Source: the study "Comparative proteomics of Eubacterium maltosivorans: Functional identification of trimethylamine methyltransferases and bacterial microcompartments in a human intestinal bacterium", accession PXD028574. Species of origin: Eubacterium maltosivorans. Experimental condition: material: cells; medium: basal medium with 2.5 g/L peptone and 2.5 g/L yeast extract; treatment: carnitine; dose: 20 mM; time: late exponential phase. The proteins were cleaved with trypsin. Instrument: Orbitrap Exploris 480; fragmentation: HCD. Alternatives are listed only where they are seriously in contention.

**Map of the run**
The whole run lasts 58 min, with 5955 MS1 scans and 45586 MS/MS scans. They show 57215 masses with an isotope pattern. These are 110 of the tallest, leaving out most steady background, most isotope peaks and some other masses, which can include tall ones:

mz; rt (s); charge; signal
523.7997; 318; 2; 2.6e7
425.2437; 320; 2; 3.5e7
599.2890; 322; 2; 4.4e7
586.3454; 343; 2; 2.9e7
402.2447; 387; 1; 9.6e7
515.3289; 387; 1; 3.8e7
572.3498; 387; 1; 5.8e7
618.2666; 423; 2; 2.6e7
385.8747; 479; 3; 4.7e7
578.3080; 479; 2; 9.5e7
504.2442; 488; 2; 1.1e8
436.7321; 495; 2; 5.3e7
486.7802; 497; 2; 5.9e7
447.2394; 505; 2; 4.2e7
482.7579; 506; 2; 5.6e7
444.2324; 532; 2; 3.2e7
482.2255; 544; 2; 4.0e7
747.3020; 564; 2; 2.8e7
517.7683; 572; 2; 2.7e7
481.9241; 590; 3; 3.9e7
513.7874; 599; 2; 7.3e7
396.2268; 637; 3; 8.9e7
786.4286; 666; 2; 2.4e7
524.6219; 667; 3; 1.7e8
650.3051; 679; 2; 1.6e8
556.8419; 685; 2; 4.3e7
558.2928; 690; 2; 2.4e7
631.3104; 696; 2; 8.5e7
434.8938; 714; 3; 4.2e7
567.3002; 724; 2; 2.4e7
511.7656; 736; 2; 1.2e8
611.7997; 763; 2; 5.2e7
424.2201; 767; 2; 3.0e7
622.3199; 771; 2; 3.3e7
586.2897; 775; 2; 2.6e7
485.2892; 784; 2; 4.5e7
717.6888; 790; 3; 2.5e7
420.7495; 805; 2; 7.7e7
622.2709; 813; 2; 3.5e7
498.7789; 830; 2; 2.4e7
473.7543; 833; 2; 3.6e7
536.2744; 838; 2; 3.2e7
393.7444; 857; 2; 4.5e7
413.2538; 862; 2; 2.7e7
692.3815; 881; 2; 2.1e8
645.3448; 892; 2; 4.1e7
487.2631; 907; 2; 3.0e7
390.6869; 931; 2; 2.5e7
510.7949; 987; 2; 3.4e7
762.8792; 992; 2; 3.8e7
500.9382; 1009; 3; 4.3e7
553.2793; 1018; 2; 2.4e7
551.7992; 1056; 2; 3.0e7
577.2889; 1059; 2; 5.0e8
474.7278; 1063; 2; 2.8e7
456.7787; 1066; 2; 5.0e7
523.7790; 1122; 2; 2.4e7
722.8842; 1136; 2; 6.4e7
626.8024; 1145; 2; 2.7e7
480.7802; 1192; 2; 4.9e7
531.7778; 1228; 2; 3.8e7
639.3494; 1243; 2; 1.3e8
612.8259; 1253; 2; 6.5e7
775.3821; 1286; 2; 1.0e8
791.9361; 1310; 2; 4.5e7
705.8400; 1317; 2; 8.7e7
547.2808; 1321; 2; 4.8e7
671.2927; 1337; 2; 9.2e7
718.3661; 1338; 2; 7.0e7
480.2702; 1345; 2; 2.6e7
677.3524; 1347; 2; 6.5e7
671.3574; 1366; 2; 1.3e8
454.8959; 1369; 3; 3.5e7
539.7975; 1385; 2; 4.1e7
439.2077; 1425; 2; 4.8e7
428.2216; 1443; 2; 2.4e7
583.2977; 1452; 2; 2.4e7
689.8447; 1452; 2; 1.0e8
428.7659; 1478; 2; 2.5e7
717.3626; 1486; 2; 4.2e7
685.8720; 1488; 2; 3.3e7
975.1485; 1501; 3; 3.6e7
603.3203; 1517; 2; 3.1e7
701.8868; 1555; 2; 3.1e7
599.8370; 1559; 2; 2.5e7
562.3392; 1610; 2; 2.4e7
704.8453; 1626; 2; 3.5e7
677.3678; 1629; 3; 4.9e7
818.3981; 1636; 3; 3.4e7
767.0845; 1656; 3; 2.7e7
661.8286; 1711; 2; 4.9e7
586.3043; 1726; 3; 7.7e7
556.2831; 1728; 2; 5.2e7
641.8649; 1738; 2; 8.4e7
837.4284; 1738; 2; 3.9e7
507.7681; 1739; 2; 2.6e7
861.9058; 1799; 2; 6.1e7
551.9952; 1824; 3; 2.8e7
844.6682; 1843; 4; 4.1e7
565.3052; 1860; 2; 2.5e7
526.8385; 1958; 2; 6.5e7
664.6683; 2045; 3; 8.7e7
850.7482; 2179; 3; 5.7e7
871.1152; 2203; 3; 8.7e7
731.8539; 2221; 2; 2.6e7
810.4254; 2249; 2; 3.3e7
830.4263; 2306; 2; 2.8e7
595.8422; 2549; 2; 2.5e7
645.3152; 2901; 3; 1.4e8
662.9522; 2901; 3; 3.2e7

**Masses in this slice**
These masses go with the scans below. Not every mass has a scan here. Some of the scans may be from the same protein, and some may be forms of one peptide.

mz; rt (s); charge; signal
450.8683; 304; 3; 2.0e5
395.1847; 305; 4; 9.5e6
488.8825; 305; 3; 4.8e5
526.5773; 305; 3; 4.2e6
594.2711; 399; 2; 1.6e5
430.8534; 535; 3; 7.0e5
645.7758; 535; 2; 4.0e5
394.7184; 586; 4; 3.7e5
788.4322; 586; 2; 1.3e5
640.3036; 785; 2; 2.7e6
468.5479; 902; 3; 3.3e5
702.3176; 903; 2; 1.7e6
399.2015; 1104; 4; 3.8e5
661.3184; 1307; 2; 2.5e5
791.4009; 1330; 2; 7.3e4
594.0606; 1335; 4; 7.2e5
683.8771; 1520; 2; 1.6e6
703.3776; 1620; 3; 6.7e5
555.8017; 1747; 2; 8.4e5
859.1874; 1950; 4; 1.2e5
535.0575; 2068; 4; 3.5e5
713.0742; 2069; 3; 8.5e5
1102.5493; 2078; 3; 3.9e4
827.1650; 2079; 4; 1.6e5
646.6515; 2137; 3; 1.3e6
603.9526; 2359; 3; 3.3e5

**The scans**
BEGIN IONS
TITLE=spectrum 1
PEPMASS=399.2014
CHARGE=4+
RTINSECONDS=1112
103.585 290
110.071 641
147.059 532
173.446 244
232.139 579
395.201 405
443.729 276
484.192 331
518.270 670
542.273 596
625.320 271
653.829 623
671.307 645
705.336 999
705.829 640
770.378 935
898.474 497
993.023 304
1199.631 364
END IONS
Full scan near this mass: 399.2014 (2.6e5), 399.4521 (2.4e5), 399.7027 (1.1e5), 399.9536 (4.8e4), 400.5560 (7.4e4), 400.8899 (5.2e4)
Peak identities:
232.139	y2
395.201	y3
542.273	y4
671.307	y5
770.378	y6
898.474	y7
518.270	y8^2+
625.320	y10^2+
653.829	y11^2+
705.336	y12^2+
110.071	imm(H)
Matches:
* LACGDVHKVEFYGR [0.99]
From: 3-methyl-2-oxobutanoate dehydrogenase subunit VorB (CPZ25_019420, A0A4P9CEP2)

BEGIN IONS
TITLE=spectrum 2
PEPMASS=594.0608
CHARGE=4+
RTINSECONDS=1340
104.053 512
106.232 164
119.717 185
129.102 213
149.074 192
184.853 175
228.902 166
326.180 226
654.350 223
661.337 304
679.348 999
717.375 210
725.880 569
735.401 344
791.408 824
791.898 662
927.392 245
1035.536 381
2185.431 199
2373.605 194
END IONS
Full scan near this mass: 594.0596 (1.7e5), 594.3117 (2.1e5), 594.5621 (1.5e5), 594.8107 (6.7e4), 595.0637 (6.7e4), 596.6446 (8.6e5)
Peak identities:
735.401	y7
1035.536	y10
725.880	y15^2+
791.408	y16^2+
679.348	b7
129.102	y1-H2O
717.375	y15-NH3^2+
661.337	b7-H2O
104.053	imm(M)
Matches:
* VHTVGNAIMSGTGIGDKPVTGYAK [0.60]
From: Pyruvate kinase (pyk, A0A4P9C721), if the peptide is right

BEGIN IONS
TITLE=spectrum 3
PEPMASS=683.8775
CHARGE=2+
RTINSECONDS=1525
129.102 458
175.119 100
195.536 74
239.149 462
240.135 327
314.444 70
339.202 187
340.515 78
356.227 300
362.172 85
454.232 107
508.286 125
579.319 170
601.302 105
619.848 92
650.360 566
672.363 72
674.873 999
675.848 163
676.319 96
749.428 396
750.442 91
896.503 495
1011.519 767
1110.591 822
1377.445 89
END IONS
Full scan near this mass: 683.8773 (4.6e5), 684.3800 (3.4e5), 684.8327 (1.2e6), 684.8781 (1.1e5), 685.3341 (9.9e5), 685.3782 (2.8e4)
Peak identities:
175.119	y1
508.286	y4
579.319	y5
650.360	y6
749.428	y7
896.503	y8
1011.519	y9
1110.591	y10
619.848	y11^2+
356.227	b3
239.149	b2-H2O
240.135	b2-NH3
339.202	b3-NH3
454.232	b4-NH3
601.302	b5-NH3
674.873	precursor-H2O^2+
362.172	int. VDF
Matches:
* QKVDFVAASFVR [0.99]
From: Pyruvate kinase (pyk, A0A4P9C721)

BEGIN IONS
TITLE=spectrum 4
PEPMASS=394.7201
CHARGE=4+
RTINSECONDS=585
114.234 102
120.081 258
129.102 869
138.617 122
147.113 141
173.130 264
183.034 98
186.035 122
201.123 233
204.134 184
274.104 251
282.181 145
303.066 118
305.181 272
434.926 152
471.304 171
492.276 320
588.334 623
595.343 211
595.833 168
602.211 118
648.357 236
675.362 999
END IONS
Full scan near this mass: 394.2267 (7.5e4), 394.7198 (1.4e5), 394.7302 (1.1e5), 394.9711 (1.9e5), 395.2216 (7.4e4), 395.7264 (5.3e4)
Peak identities:
147.113	y1
204.134	y2
305.181	y3
648.357	y6
595.343	y11^2+
434.926	y12^3+
492.276	y14^3+
274.104	b3
129.102	y1-H2O
Matches:
* TGDLKEGKVTLETGK [0.99]
From: Pyruvate kinase (pyk, A0A4P9C721)

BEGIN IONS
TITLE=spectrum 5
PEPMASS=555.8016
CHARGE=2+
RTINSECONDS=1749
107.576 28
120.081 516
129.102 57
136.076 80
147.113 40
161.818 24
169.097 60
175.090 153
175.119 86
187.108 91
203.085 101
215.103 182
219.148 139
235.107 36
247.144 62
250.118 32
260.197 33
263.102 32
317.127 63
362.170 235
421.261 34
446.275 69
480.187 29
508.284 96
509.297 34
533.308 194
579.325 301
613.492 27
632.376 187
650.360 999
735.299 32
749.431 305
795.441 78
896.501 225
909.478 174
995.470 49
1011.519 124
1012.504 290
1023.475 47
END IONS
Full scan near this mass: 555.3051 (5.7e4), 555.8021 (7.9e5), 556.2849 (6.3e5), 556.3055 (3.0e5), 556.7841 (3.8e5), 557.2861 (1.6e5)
Relative to scan 3, this peptide measures about 256.15 Da lighter. Recurring here: that scan's y1, y4, y5, y6, y7, y8 and y9.
Peak identities:
175.119	y1
421.261	y3
508.284	y4
579.325	y5
650.360	y6
749.431	y7
896.501	y8
1011.519	y9
215.103	b2
362.170	b3
187.108	a2
219.148	int. FV-CO
235.107	int. SF
247.144	int. FV
263.102	int. DF
120.081	imm(F)
Matches:
* VDFVAASFVR [0.99]
From: Pyruvate kinase (pyk, A0A4P9C721)
Further peaks fit a co-eluting peptide: VCNYVSWIK (2+), giving y1 147.113, b2 203.085, y2 260.197, b3 317.127, y3 446.275, y4 533.308, y5 632.376, y6 795.441, y7 909.478

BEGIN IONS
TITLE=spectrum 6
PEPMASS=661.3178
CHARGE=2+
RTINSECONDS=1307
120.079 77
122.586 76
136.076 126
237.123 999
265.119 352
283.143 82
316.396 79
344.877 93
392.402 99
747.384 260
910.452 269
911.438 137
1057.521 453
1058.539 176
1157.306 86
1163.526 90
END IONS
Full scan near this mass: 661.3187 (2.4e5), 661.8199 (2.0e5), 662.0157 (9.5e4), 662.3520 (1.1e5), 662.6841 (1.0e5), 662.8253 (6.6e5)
Peak identities:
747.384	y7
910.452	y8
1057.521	y9
265.119	b2
237.123	a2
120.079	imm(F)
136.076	imm(Y)
Matches:
* TYFYTDEGVVK [0.90]
From: ABC transporter ATP-binding protein (CPZ25_008135, A0A4P9C720)

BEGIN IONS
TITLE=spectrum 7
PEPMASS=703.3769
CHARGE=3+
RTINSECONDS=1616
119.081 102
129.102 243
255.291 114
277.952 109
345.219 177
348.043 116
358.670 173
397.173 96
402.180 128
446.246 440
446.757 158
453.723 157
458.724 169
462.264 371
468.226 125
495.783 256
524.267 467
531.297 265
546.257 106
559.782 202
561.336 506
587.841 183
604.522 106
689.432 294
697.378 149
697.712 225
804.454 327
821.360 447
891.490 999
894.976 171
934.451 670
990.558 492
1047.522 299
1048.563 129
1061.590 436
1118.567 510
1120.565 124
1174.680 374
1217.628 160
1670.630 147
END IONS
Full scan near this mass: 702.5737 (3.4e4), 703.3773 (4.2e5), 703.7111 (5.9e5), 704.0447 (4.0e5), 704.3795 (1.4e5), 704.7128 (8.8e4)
Peak identities:
462.264	y4
561.336	y5
689.432	y6
345.219	y6^2+
804.454	y7
891.490	y8
446.246	y8^2+
990.558	y9
495.783	y9^2+
1061.590	y10
531.297	y10^2+
1174.680	y11
587.841	y11^2+
894.976	y16^2+
546.257	b4
821.360	b6
934.451	b7
1047.522	b8
524.267	b8^2+
1118.567	b9
559.782	b9^2+
1217.628	b10
402.180	b6-H2O^2+
458.724	b7-H2O^2+
697.378	precursor-H2O^3+
697.712	precursor-NH3^3+
Matches:
* YRPEC[Propionamide]TILAVSDKVSTVR [0.70]
From: Pyruvate kinase (pyk, A0A4P9C721), if the peptide is right

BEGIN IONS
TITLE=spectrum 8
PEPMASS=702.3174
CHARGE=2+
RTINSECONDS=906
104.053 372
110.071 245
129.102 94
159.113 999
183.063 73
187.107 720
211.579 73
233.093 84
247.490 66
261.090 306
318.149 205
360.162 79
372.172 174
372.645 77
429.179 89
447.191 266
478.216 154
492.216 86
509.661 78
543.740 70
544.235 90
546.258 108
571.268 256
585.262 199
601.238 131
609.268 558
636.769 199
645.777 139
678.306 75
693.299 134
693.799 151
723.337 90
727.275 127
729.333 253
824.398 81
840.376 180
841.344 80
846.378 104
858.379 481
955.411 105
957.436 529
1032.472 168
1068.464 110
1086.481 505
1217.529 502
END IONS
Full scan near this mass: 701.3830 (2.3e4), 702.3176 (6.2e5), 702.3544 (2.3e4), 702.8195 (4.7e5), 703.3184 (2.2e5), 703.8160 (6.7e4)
Peak identities:
372.172	y3
601.238	y5
729.333	y6
858.379	y7
957.436	y8
1086.481	y9
543.740	y9^2+
1217.529	y10
609.268	y10^2+
187.107	b2
318.149	b3
447.191	b4
546.258	b5
1032.472	b9
585.262	b10^2+
636.769	b11^2+
840.376	y7-H2O
841.344	y7-NH3
1068.464	y9-H2O
429.179	b4-H2O
159.113	a2
693.799	precursor-NH3^2+
233.093	int. ME-CO
261.090	int. ME
104.053	imm(M)
110.071	imm(H)
Matches:
* SVMEVEKNDHCI [0.99]
From: 3-methyl-2-oxobutanoate dehydrogenase subunit VorB (CPZ25_019420, A0A4P9CEP2)

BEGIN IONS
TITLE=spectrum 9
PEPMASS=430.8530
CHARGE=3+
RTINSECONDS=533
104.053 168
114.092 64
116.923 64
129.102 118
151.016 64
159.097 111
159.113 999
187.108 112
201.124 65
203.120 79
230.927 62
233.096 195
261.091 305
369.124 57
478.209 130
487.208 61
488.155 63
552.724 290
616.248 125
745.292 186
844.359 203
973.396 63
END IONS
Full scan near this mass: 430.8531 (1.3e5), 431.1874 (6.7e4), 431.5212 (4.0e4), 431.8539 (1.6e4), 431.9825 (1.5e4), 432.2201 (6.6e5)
Compared with scan 8, the neutral mass is about 113.08 Da lighter. Recurring here: scan 8's b2. Shifted by that mass: that scan's y5 to 488.155 (y4 here), y6 to 616.248 (y5 here), y7 to 745.292 (y6 here), y8 to 844.359 (y7 here), y9 to 973.396 (y8 here).
Peak identities:
488.155	y4
616.248	y5
745.292	y6
844.359	y7
973.396	y8
487.208	y8^2+
552.724	y9^2+
187.108	b2
159.113	a2
233.096	int. ME-CO
261.091	int. ME
104.053	imm(M)
Matches:
* SVMEVEKNDHC [0.99]
From: 3-methyl-2-oxobutanoate dehydrogenase subunit VorB (CPZ25_019420, A0A4P9CEP2)

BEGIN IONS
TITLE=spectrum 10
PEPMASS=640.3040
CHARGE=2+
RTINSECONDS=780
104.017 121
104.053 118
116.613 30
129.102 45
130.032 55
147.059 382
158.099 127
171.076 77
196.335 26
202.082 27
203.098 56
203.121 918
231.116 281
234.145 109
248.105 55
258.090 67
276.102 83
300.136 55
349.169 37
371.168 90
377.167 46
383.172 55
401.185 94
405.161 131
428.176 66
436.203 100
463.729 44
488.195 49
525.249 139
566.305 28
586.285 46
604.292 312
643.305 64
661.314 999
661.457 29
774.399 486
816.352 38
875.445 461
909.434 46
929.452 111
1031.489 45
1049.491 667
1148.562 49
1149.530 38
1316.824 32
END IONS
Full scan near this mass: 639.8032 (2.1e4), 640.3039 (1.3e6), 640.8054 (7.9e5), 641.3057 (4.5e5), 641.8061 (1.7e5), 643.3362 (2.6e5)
Peak identities:
234.145	y2
349.169	y3
436.203	y4
604.292	y6
661.314	y7
774.399	y8
875.445	y9
1049.491	y10
525.249	y10^2+
1148.562	y11
231.116	b2
405.161	b3
129.102	y1-H2O
586.285	y6-H2O
643.305	y7-H2O
1031.489	y10-H2O
488.195	b4-H2O
203.121	a2
377.167	a3
248.105	int. C[Propionamide]T-CO
258.090	int. C[Propionamide]T-H2O
276.102	int. C[Propionamide]T
104.053	imm(M)
Matches:
* MVC[Propionamide]TLGPASDSK [0.90]
From: Pyruvate kinase (pyk, A0A4P9C721)

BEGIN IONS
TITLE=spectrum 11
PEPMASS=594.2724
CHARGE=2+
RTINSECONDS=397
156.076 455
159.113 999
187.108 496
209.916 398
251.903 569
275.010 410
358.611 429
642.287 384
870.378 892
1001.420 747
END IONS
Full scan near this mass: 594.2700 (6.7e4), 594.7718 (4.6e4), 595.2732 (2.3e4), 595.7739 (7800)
Relative to scan 9, the neutral mass is about 103.01 Da lighter. Shared peaks include scan 9's b2. Shifted by that mass: scan 9's y6 to 642.287 (y5 here), y8 to 870.378 (y7 here).
Peak identities:
156.076	y1
642.287	y5
870.378	y7
1001.420	y8
187.108	b2
159.113	a2
Matches:
* SVMEVEKNDH [0.85]
From: 3-methyl-2-oxobutanoate dehydrogenase subunit VorB (CPZ25_019420, A0A4P9CEP2)

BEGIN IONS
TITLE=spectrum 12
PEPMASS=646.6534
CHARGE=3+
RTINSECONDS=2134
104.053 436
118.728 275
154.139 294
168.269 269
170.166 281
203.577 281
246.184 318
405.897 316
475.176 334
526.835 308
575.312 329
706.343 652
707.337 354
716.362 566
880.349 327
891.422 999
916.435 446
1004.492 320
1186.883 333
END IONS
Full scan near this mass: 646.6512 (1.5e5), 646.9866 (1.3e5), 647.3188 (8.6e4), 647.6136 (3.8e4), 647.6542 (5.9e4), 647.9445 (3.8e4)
Peak identities:
246.184	y2
575.312	y5
706.343	y6
891.422	y8
1004.492	y9
716.362	b6
916.435	b8-H2O
104.053	imm(M)
Matches:
* KIMDVEMSLGQMVDDVK [0.90]
From: 3-methyl-2-oxobutanoate dehydrogenase subunit VorB (CPZ25_019420, A0A4P9CEP2)

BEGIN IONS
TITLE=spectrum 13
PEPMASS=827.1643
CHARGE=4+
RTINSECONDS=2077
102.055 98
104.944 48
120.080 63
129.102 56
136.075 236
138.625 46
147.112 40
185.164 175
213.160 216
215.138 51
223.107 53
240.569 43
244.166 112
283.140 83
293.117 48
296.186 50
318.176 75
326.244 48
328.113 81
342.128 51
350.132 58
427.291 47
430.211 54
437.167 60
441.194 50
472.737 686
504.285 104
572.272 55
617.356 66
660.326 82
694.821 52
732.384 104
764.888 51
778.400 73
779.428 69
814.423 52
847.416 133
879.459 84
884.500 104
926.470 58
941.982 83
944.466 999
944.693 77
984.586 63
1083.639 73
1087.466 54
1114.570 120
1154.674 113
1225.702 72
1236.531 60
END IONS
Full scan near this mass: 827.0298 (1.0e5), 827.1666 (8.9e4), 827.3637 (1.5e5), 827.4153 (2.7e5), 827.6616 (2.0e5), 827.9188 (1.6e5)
Peak identities:
147.112	y1
318.176	y3
504.285	y5
617.356	y6
732.384	y7
847.416	y8
944.466	y9
472.737	y9^2+
1114.570	y11
213.160	b2
326.244	b3
427.291	b4
884.500	b8
129.102	y1-H2O
941.982	b18-NH3^2+
185.164	a2
215.138	int. LT
328.113	int. PDD
350.132	int. YEG
437.167	int. SYEG
441.194	int. LPDD
102.055	imm(E)
136.075	imm(Y)
Matches:
* IVLTSEQIEGDADRVSVSYEGLPDDLSVGNK [0.90]
From: Pyruvate kinase (pyk, A0A4P9C721)

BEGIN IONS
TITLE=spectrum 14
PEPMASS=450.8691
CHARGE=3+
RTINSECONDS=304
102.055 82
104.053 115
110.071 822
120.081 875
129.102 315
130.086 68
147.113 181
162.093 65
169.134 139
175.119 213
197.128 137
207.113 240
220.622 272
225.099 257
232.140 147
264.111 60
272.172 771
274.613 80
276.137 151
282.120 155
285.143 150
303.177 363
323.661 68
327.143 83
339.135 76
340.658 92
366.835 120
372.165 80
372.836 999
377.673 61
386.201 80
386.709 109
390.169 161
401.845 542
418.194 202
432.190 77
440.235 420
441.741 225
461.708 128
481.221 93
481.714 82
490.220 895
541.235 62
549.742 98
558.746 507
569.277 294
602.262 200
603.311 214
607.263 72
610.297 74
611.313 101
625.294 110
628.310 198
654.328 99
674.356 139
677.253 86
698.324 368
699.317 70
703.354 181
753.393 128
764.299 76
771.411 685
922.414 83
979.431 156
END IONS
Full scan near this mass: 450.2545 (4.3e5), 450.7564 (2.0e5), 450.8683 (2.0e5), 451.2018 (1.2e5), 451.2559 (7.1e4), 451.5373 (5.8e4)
Peak identities:
175.119	y1
232.140	y2
303.177	y3
440.235	y4
220.622	y4^2+
569.277	y5
285.143	y5^2+
698.324	y6
418.194	y7^2+
922.414	y8
461.708	y8^2+
979.431	y9
490.220	y9^2+
558.746	y10^2+
372.836	y10^3+
602.262	y11^2+
401.845	y11^3+
372.165	b3
327.143	b6^2+
276.137	y5-H2O^2+
340.658	y6-H2O^2+
481.221	y9-H2O^2+
481.714	y9-NH3^2+
549.742	y10-H2O^2+
764.299	b7-H2O
207.113	a2
225.099	int. SH
282.120	int. SHG
102.055	imm(E)
110.071	imm(H)
120.081	imm(F)
Matches:
* FSHGSHEEHAGR [0.99]
From: Pyruvate kinase (pyk, A0A4P9C721)

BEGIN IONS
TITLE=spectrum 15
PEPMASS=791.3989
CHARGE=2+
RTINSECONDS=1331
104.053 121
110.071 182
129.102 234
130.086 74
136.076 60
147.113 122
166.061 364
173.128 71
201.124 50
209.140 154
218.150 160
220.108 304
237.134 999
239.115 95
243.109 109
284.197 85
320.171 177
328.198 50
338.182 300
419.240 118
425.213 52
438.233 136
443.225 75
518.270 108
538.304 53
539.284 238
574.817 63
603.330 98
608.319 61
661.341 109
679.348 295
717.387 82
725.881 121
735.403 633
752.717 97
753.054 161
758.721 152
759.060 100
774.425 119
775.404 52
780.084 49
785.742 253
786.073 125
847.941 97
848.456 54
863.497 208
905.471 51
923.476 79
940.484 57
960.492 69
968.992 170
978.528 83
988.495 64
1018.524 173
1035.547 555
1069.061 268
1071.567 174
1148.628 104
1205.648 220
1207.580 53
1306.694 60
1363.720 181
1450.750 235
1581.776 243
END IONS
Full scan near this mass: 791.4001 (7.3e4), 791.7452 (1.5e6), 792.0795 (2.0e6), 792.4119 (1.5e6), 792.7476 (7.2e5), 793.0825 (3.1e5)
Peak identities:
147.113	y1
218.150	y2
438.233	y4
539.284	y5
735.403	y7
863.497	y8
978.528	y9
1035.547	y10
518.270	y10^2+
1148.628	y11
574.817	y11^2+
1205.648	y12
603.330	y12^2+
1306.694	y13
1363.720	y14
1450.750	y15
725.881	y15^2+
129.102	y1-H2O
130.086	y1-NH3
201.124	y2-NH3
717.387	y7-H2O
1018.524	y10-NH3
104.053	imm(M)
136.076	imm(Y)
Matches:
* MSGTGIGDKPVTGYAK [0.99]
From: Pyruvate kinase (pyk, A0A4P9C721)

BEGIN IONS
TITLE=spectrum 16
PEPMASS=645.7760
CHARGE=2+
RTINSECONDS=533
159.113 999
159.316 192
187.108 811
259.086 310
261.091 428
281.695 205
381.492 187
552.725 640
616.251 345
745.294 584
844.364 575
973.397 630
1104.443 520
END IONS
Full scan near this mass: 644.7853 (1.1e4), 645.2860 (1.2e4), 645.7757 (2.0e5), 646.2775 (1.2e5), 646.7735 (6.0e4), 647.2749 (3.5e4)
Same neutral mass as scan 9, at another charge and at about the same time. Shared peaks include that scan's b2, y5, y6, y7, y8 and y9^2+.
Peak identities:
259.086	y2
616.251	y5
745.294	y6
844.364	y7
973.397	y8
1104.443	y9
552.725	y9^2+
187.108	b2
159.113	a2
261.091	int. ME
Matches:
* SVMEVEKNDHC [0.99]
From: 3-methyl-2-oxobutanoate dehydrogenase subunit VorB (CPZ25_019420, A0A4P9CEP2)

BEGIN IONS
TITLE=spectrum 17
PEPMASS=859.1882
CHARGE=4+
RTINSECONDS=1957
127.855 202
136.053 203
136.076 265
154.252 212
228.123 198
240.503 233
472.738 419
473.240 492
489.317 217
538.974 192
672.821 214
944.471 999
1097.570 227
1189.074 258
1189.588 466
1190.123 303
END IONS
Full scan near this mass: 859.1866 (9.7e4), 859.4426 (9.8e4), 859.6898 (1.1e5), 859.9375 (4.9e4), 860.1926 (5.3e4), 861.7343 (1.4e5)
Peak identities:
944.471	y9
472.738	y9^2+
1189.074	b22^2+
136.076	imm(Y)
473.240	y9^2+ iso1
Matches:
* KIVLTSEQIEGDADRVSVSYEGLPDDLSVGNK [0.60]
From: Pyruvate kinase (pyk, A0A4P9C721), if the peptide is right

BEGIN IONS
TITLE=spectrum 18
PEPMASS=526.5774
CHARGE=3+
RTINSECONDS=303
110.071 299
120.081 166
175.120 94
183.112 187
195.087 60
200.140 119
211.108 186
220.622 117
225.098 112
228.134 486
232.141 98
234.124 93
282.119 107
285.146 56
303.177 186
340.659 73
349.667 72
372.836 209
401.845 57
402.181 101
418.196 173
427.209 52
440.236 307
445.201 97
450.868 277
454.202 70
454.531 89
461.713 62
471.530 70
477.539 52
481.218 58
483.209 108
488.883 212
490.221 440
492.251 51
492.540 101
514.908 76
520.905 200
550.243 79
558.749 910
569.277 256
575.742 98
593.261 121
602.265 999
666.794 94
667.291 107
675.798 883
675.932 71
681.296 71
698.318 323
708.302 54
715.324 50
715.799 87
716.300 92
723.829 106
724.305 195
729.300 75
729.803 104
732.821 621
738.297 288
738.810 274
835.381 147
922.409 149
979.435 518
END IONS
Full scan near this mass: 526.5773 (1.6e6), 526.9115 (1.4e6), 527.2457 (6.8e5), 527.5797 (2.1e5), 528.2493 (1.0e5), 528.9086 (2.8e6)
Compared with scan 14, the neutral mass is about 227.12 Da heavier. The two peak together, so the shorter may have broken off the longer in the ion source. Shared peaks include scan 14's y7^2+, y8, y8^2+, y9, y9^2+, y10^2+, y11^2+ and y11^3+.
Peak identities:
175.120	y1
232.141	y2
303.177	y3
440.236	y4
220.622	y4^2+
569.277	y5
285.146	y5^2+
698.318	y6
349.667	y6^2+
835.381	y7
418.196	y7^2+
922.409	y8
461.713	y8^2+
979.435	y9
490.221	y9^2+
558.749	y10^2+
602.265	y11^2+
401.845	y11^3+
675.798	y12^2+
450.868	y12^3+
732.821	y13^2+
488.883	y13^3+
228.134	b2
681.296	y6-NH3
340.659	y6-H2O^2+
481.218	y9-H2O^2+
550.243	y10-NH3^2+
593.261	y11-H2O^2+
666.794	y12-H2O^2+
667.291	y12-NH3^2+
724.305	y13-NH3^2+
211.108	b2-NH3
445.201	b4-NH3
200.140	a2
520.905	precursor-NH3^3+
195.087	int. HG
225.098	int. SH
282.119	int. SHG
110.071	imm(H)
120.081	imm(F)
Matches:
* LNFSHGSHEEHAGR [0.99]
From: Pyruvate kinase (pyk, A0A4P9C721)

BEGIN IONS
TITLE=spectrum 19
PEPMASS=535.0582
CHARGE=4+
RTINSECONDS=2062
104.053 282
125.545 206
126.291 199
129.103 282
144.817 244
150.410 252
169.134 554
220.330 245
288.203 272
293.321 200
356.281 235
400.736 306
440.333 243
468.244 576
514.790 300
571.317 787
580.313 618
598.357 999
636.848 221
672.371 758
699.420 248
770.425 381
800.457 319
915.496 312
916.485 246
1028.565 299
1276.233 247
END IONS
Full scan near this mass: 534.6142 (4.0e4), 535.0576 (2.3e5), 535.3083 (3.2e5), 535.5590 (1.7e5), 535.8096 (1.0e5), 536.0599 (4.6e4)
Peak identities:
288.203	y2
571.317	y5
699.420	y6
800.457	y7
400.736	y7^2+
915.496	y8
1028.565	y9
514.790	y9^2+
580.313	y10^2+
636.848	y11^2+
672.371	y12^2+
770.425	y14^2+
598.357	b5
468.244	b4-NH3
916.485	b17-H2O^2+
104.053	imm(M)
Matches:
* KELNIPVALMLDTKGPEIR [0.99]
From: Pyruvate kinase (pyk, A0A4P9C721)

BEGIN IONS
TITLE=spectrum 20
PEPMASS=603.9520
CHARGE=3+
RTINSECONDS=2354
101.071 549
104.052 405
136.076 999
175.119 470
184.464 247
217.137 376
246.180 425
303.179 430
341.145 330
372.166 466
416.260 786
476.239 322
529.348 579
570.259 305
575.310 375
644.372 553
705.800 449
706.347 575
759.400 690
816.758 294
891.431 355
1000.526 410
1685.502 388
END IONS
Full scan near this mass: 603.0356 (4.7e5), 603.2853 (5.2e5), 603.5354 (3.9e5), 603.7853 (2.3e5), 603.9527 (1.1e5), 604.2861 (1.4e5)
Against scan 12, the neutral mass is about 128.10 Da lighter. The peaks in common include that scan's y2, y5, y6 and y8.
Peak identities:
246.180	y2
476.239	y4
575.310	y5
706.347	y6
891.431	y8
570.259	b5-H2O
217.137	a2
101.071	imm(Q)
104.052	imm(M)
Matches:
* IMDVEMSLGQMVDDVK [0.90]
From: 3-methyl-2-oxobutanoate dehydrogenase subunit VorB (CPZ25_019420, A0A4P9CEP2)

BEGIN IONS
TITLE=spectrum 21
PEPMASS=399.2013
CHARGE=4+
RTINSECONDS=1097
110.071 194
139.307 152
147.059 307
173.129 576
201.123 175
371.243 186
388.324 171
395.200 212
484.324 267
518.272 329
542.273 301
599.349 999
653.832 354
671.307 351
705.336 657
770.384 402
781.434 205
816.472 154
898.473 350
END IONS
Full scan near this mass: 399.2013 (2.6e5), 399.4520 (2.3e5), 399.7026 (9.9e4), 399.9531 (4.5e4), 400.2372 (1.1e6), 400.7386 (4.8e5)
Same precursor as scan 1 and at about the same time. Recurring here: that scan's y3, y4, y5, y6, y7, y8^2+, y11^2+ and y12^2+.
Peak identities:
395.200	y3
542.273	y4
671.307	y5
770.384	y6
898.473	y7
518.272	y8^2+
653.832	y11^2+
705.336	y12^2+
110.071	imm(H)
Matches:
* LACGDVHKVEFYGR [0.99]
From: 3-methyl-2-oxobutanoate dehydrogenase subunit VorB (CPZ25_019420, A0A4P9CEP2)

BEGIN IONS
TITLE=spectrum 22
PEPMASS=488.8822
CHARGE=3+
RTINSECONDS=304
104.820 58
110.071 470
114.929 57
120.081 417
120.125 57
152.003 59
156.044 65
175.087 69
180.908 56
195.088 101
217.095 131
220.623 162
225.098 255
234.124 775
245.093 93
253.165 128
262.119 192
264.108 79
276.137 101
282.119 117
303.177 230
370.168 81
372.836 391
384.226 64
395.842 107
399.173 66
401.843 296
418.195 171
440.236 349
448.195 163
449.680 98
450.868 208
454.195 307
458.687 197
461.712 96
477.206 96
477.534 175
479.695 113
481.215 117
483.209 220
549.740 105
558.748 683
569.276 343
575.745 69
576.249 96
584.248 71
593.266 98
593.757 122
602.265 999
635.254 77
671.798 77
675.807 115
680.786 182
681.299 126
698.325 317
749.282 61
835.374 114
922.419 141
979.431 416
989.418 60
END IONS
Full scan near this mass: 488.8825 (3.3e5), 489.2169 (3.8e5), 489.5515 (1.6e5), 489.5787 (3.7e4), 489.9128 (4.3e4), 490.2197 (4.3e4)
Against scan 18, the neutral mass is about 113.09 Da lighter. The two peak together, so the shorter may have broken off the longer in the ion source. Recurring here: scan 18's y7^2+, y8, y8^2+, y9, y10^2+, y11^2+, y12^2+ and y12^3+.
Peak identities:
303.177	y3
440.236	y4
220.623	y4^2+
569.276	y5
698.325	y6
835.374	y7
418.195	y7^2+
922.419	y8
461.712	y8^2+
979.431	y9
558.748	y10^2+
372.836	y10^3+
602.265	y11^2+
675.807	y12^2+
450.868	y12^3+
262.119	b2
276.137	y5-H2O^2+
681.299	y6-NH3
481.215	y9-H2O^2+
549.740	y10-H2O^2+
593.266	y11-H2O^2+
593.757	y11-NH3^2+
245.093	b2-NH3
234.124	a2
483.209	precursor-NH3^3+
195.088	int. HG
225.098	int. SH
264.108	int. SHG-H2O
282.119	int. SHG
110.071	imm(H)
120.081	imm(F)
Matches:
* NFSHGSHEEHAGR [0.99]
From: Pyruvate kinase (pyk, A0A4P9C721)

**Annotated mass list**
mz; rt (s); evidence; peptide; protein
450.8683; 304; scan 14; FSHGSHEEHAGR; pyk
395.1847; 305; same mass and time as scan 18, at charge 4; LNFSHGSHEEHAGR; pyk
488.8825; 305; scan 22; NFSHGSHEEHAGR; pyk
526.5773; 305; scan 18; LNFSHGSHEEHAGR; pyk
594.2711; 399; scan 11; SVMEVEKNDH; 3-methyl-2-oxobutanoate dehydrogenase subunit VorB (A0A4P9CEP2)
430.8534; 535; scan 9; SVMEVEKNDHC; 3-methyl-2-oxobutanoate dehydrogenase subunit VorB (A0A4P9CEP2)
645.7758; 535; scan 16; SVMEVEKNDHC; 3-methyl-2-oxobutanoate dehydrogenase subunit VorB (A0A4P9CEP2)
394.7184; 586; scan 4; TGDLKEGKVTLETGK; pyk
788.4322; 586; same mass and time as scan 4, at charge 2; TGDLKEGKVTLETGK; pyk
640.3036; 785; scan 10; MVC[Propionamide]TLGPASDSK; pyk
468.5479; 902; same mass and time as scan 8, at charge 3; SVMEVEKNDHCI; 3-methyl-2-oxobutanoate dehydrogenase subunit VorB (A0A4P9CEP2)
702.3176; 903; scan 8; SVMEVEKNDHCI; 3-methyl-2-oxobutanoate dehydrogenase subunit VorB (A0A4P9CEP2)
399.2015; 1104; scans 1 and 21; LACGDVHKVEFYGR; 3-methyl-2-oxobutanoate dehydrogenase subunit VorB (A0A4P9CEP2)
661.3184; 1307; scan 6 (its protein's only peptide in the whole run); TYFYTDEGVVK; ABC transporter ATP-binding protein (A0A4P9C720) (rests on one peptide)
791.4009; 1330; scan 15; MSGTGIGDKPVTGYAK; pyk
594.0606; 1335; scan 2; VHTVGNAIMSGTGIGDKPVTGYAK (uncertain); pyk, if the peptide is right
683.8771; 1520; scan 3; QKVDFVAASFVR; pyk
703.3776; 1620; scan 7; YRPEC[Propionamide]TILAVSDKVSTVR (uncertain); pyk, if the peptide is right
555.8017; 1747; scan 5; VDFVAASFVR; pyk
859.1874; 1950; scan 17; KIVLTSEQIEGDADRVSVSYEGLPDDLSVGNK (uncertain); pyk, if the peptide is right
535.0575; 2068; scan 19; KELNIPVALMLDTKGPEIR; pyk
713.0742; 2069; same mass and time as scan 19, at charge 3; KELNIPVALMLDTKGPEIR; pyk
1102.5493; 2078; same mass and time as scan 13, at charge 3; IVLTSEQIEGDADRVSVSYEGLPDDLSVGNK; pyk
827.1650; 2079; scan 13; IVLTSEQIEGDADRVSVSYEGLPDDLSVGNK; pyk
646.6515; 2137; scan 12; KIMDVEMSLGQMVDDVK; 3-methyl-2-oxobutanoate dehydrogenase subunit VorB (A0A4P9CEP2)
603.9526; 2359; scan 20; IMDVEMSLGQMVDDVK; 3-methyl-2-oxobutanoate dehydrogenase subunit VorB (A0A4P9CEP2)

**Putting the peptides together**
- Scans 1, 8, 9, 11, 12, 16, 20 and 21: 6 peptides of 3-methyl-2-oxobutanoate dehydrogenase subunit VorB (CPZ25_019420, A0A4P9CEP2). These scans cover residues 297-327 and 344-355 of its 355 residues.
- Scans 3, 4, 5, 10, 13, 14, 15, 18, 19 and 22: 10 peptides of Pyruvate kinase (pyk, A0A4P9C721). These scans cover residues 6-17, 33-46, 55-88, 90-120, 182-193 and 474-489 of its 580 residues. Scans 2, 7 and 17 may belong here too.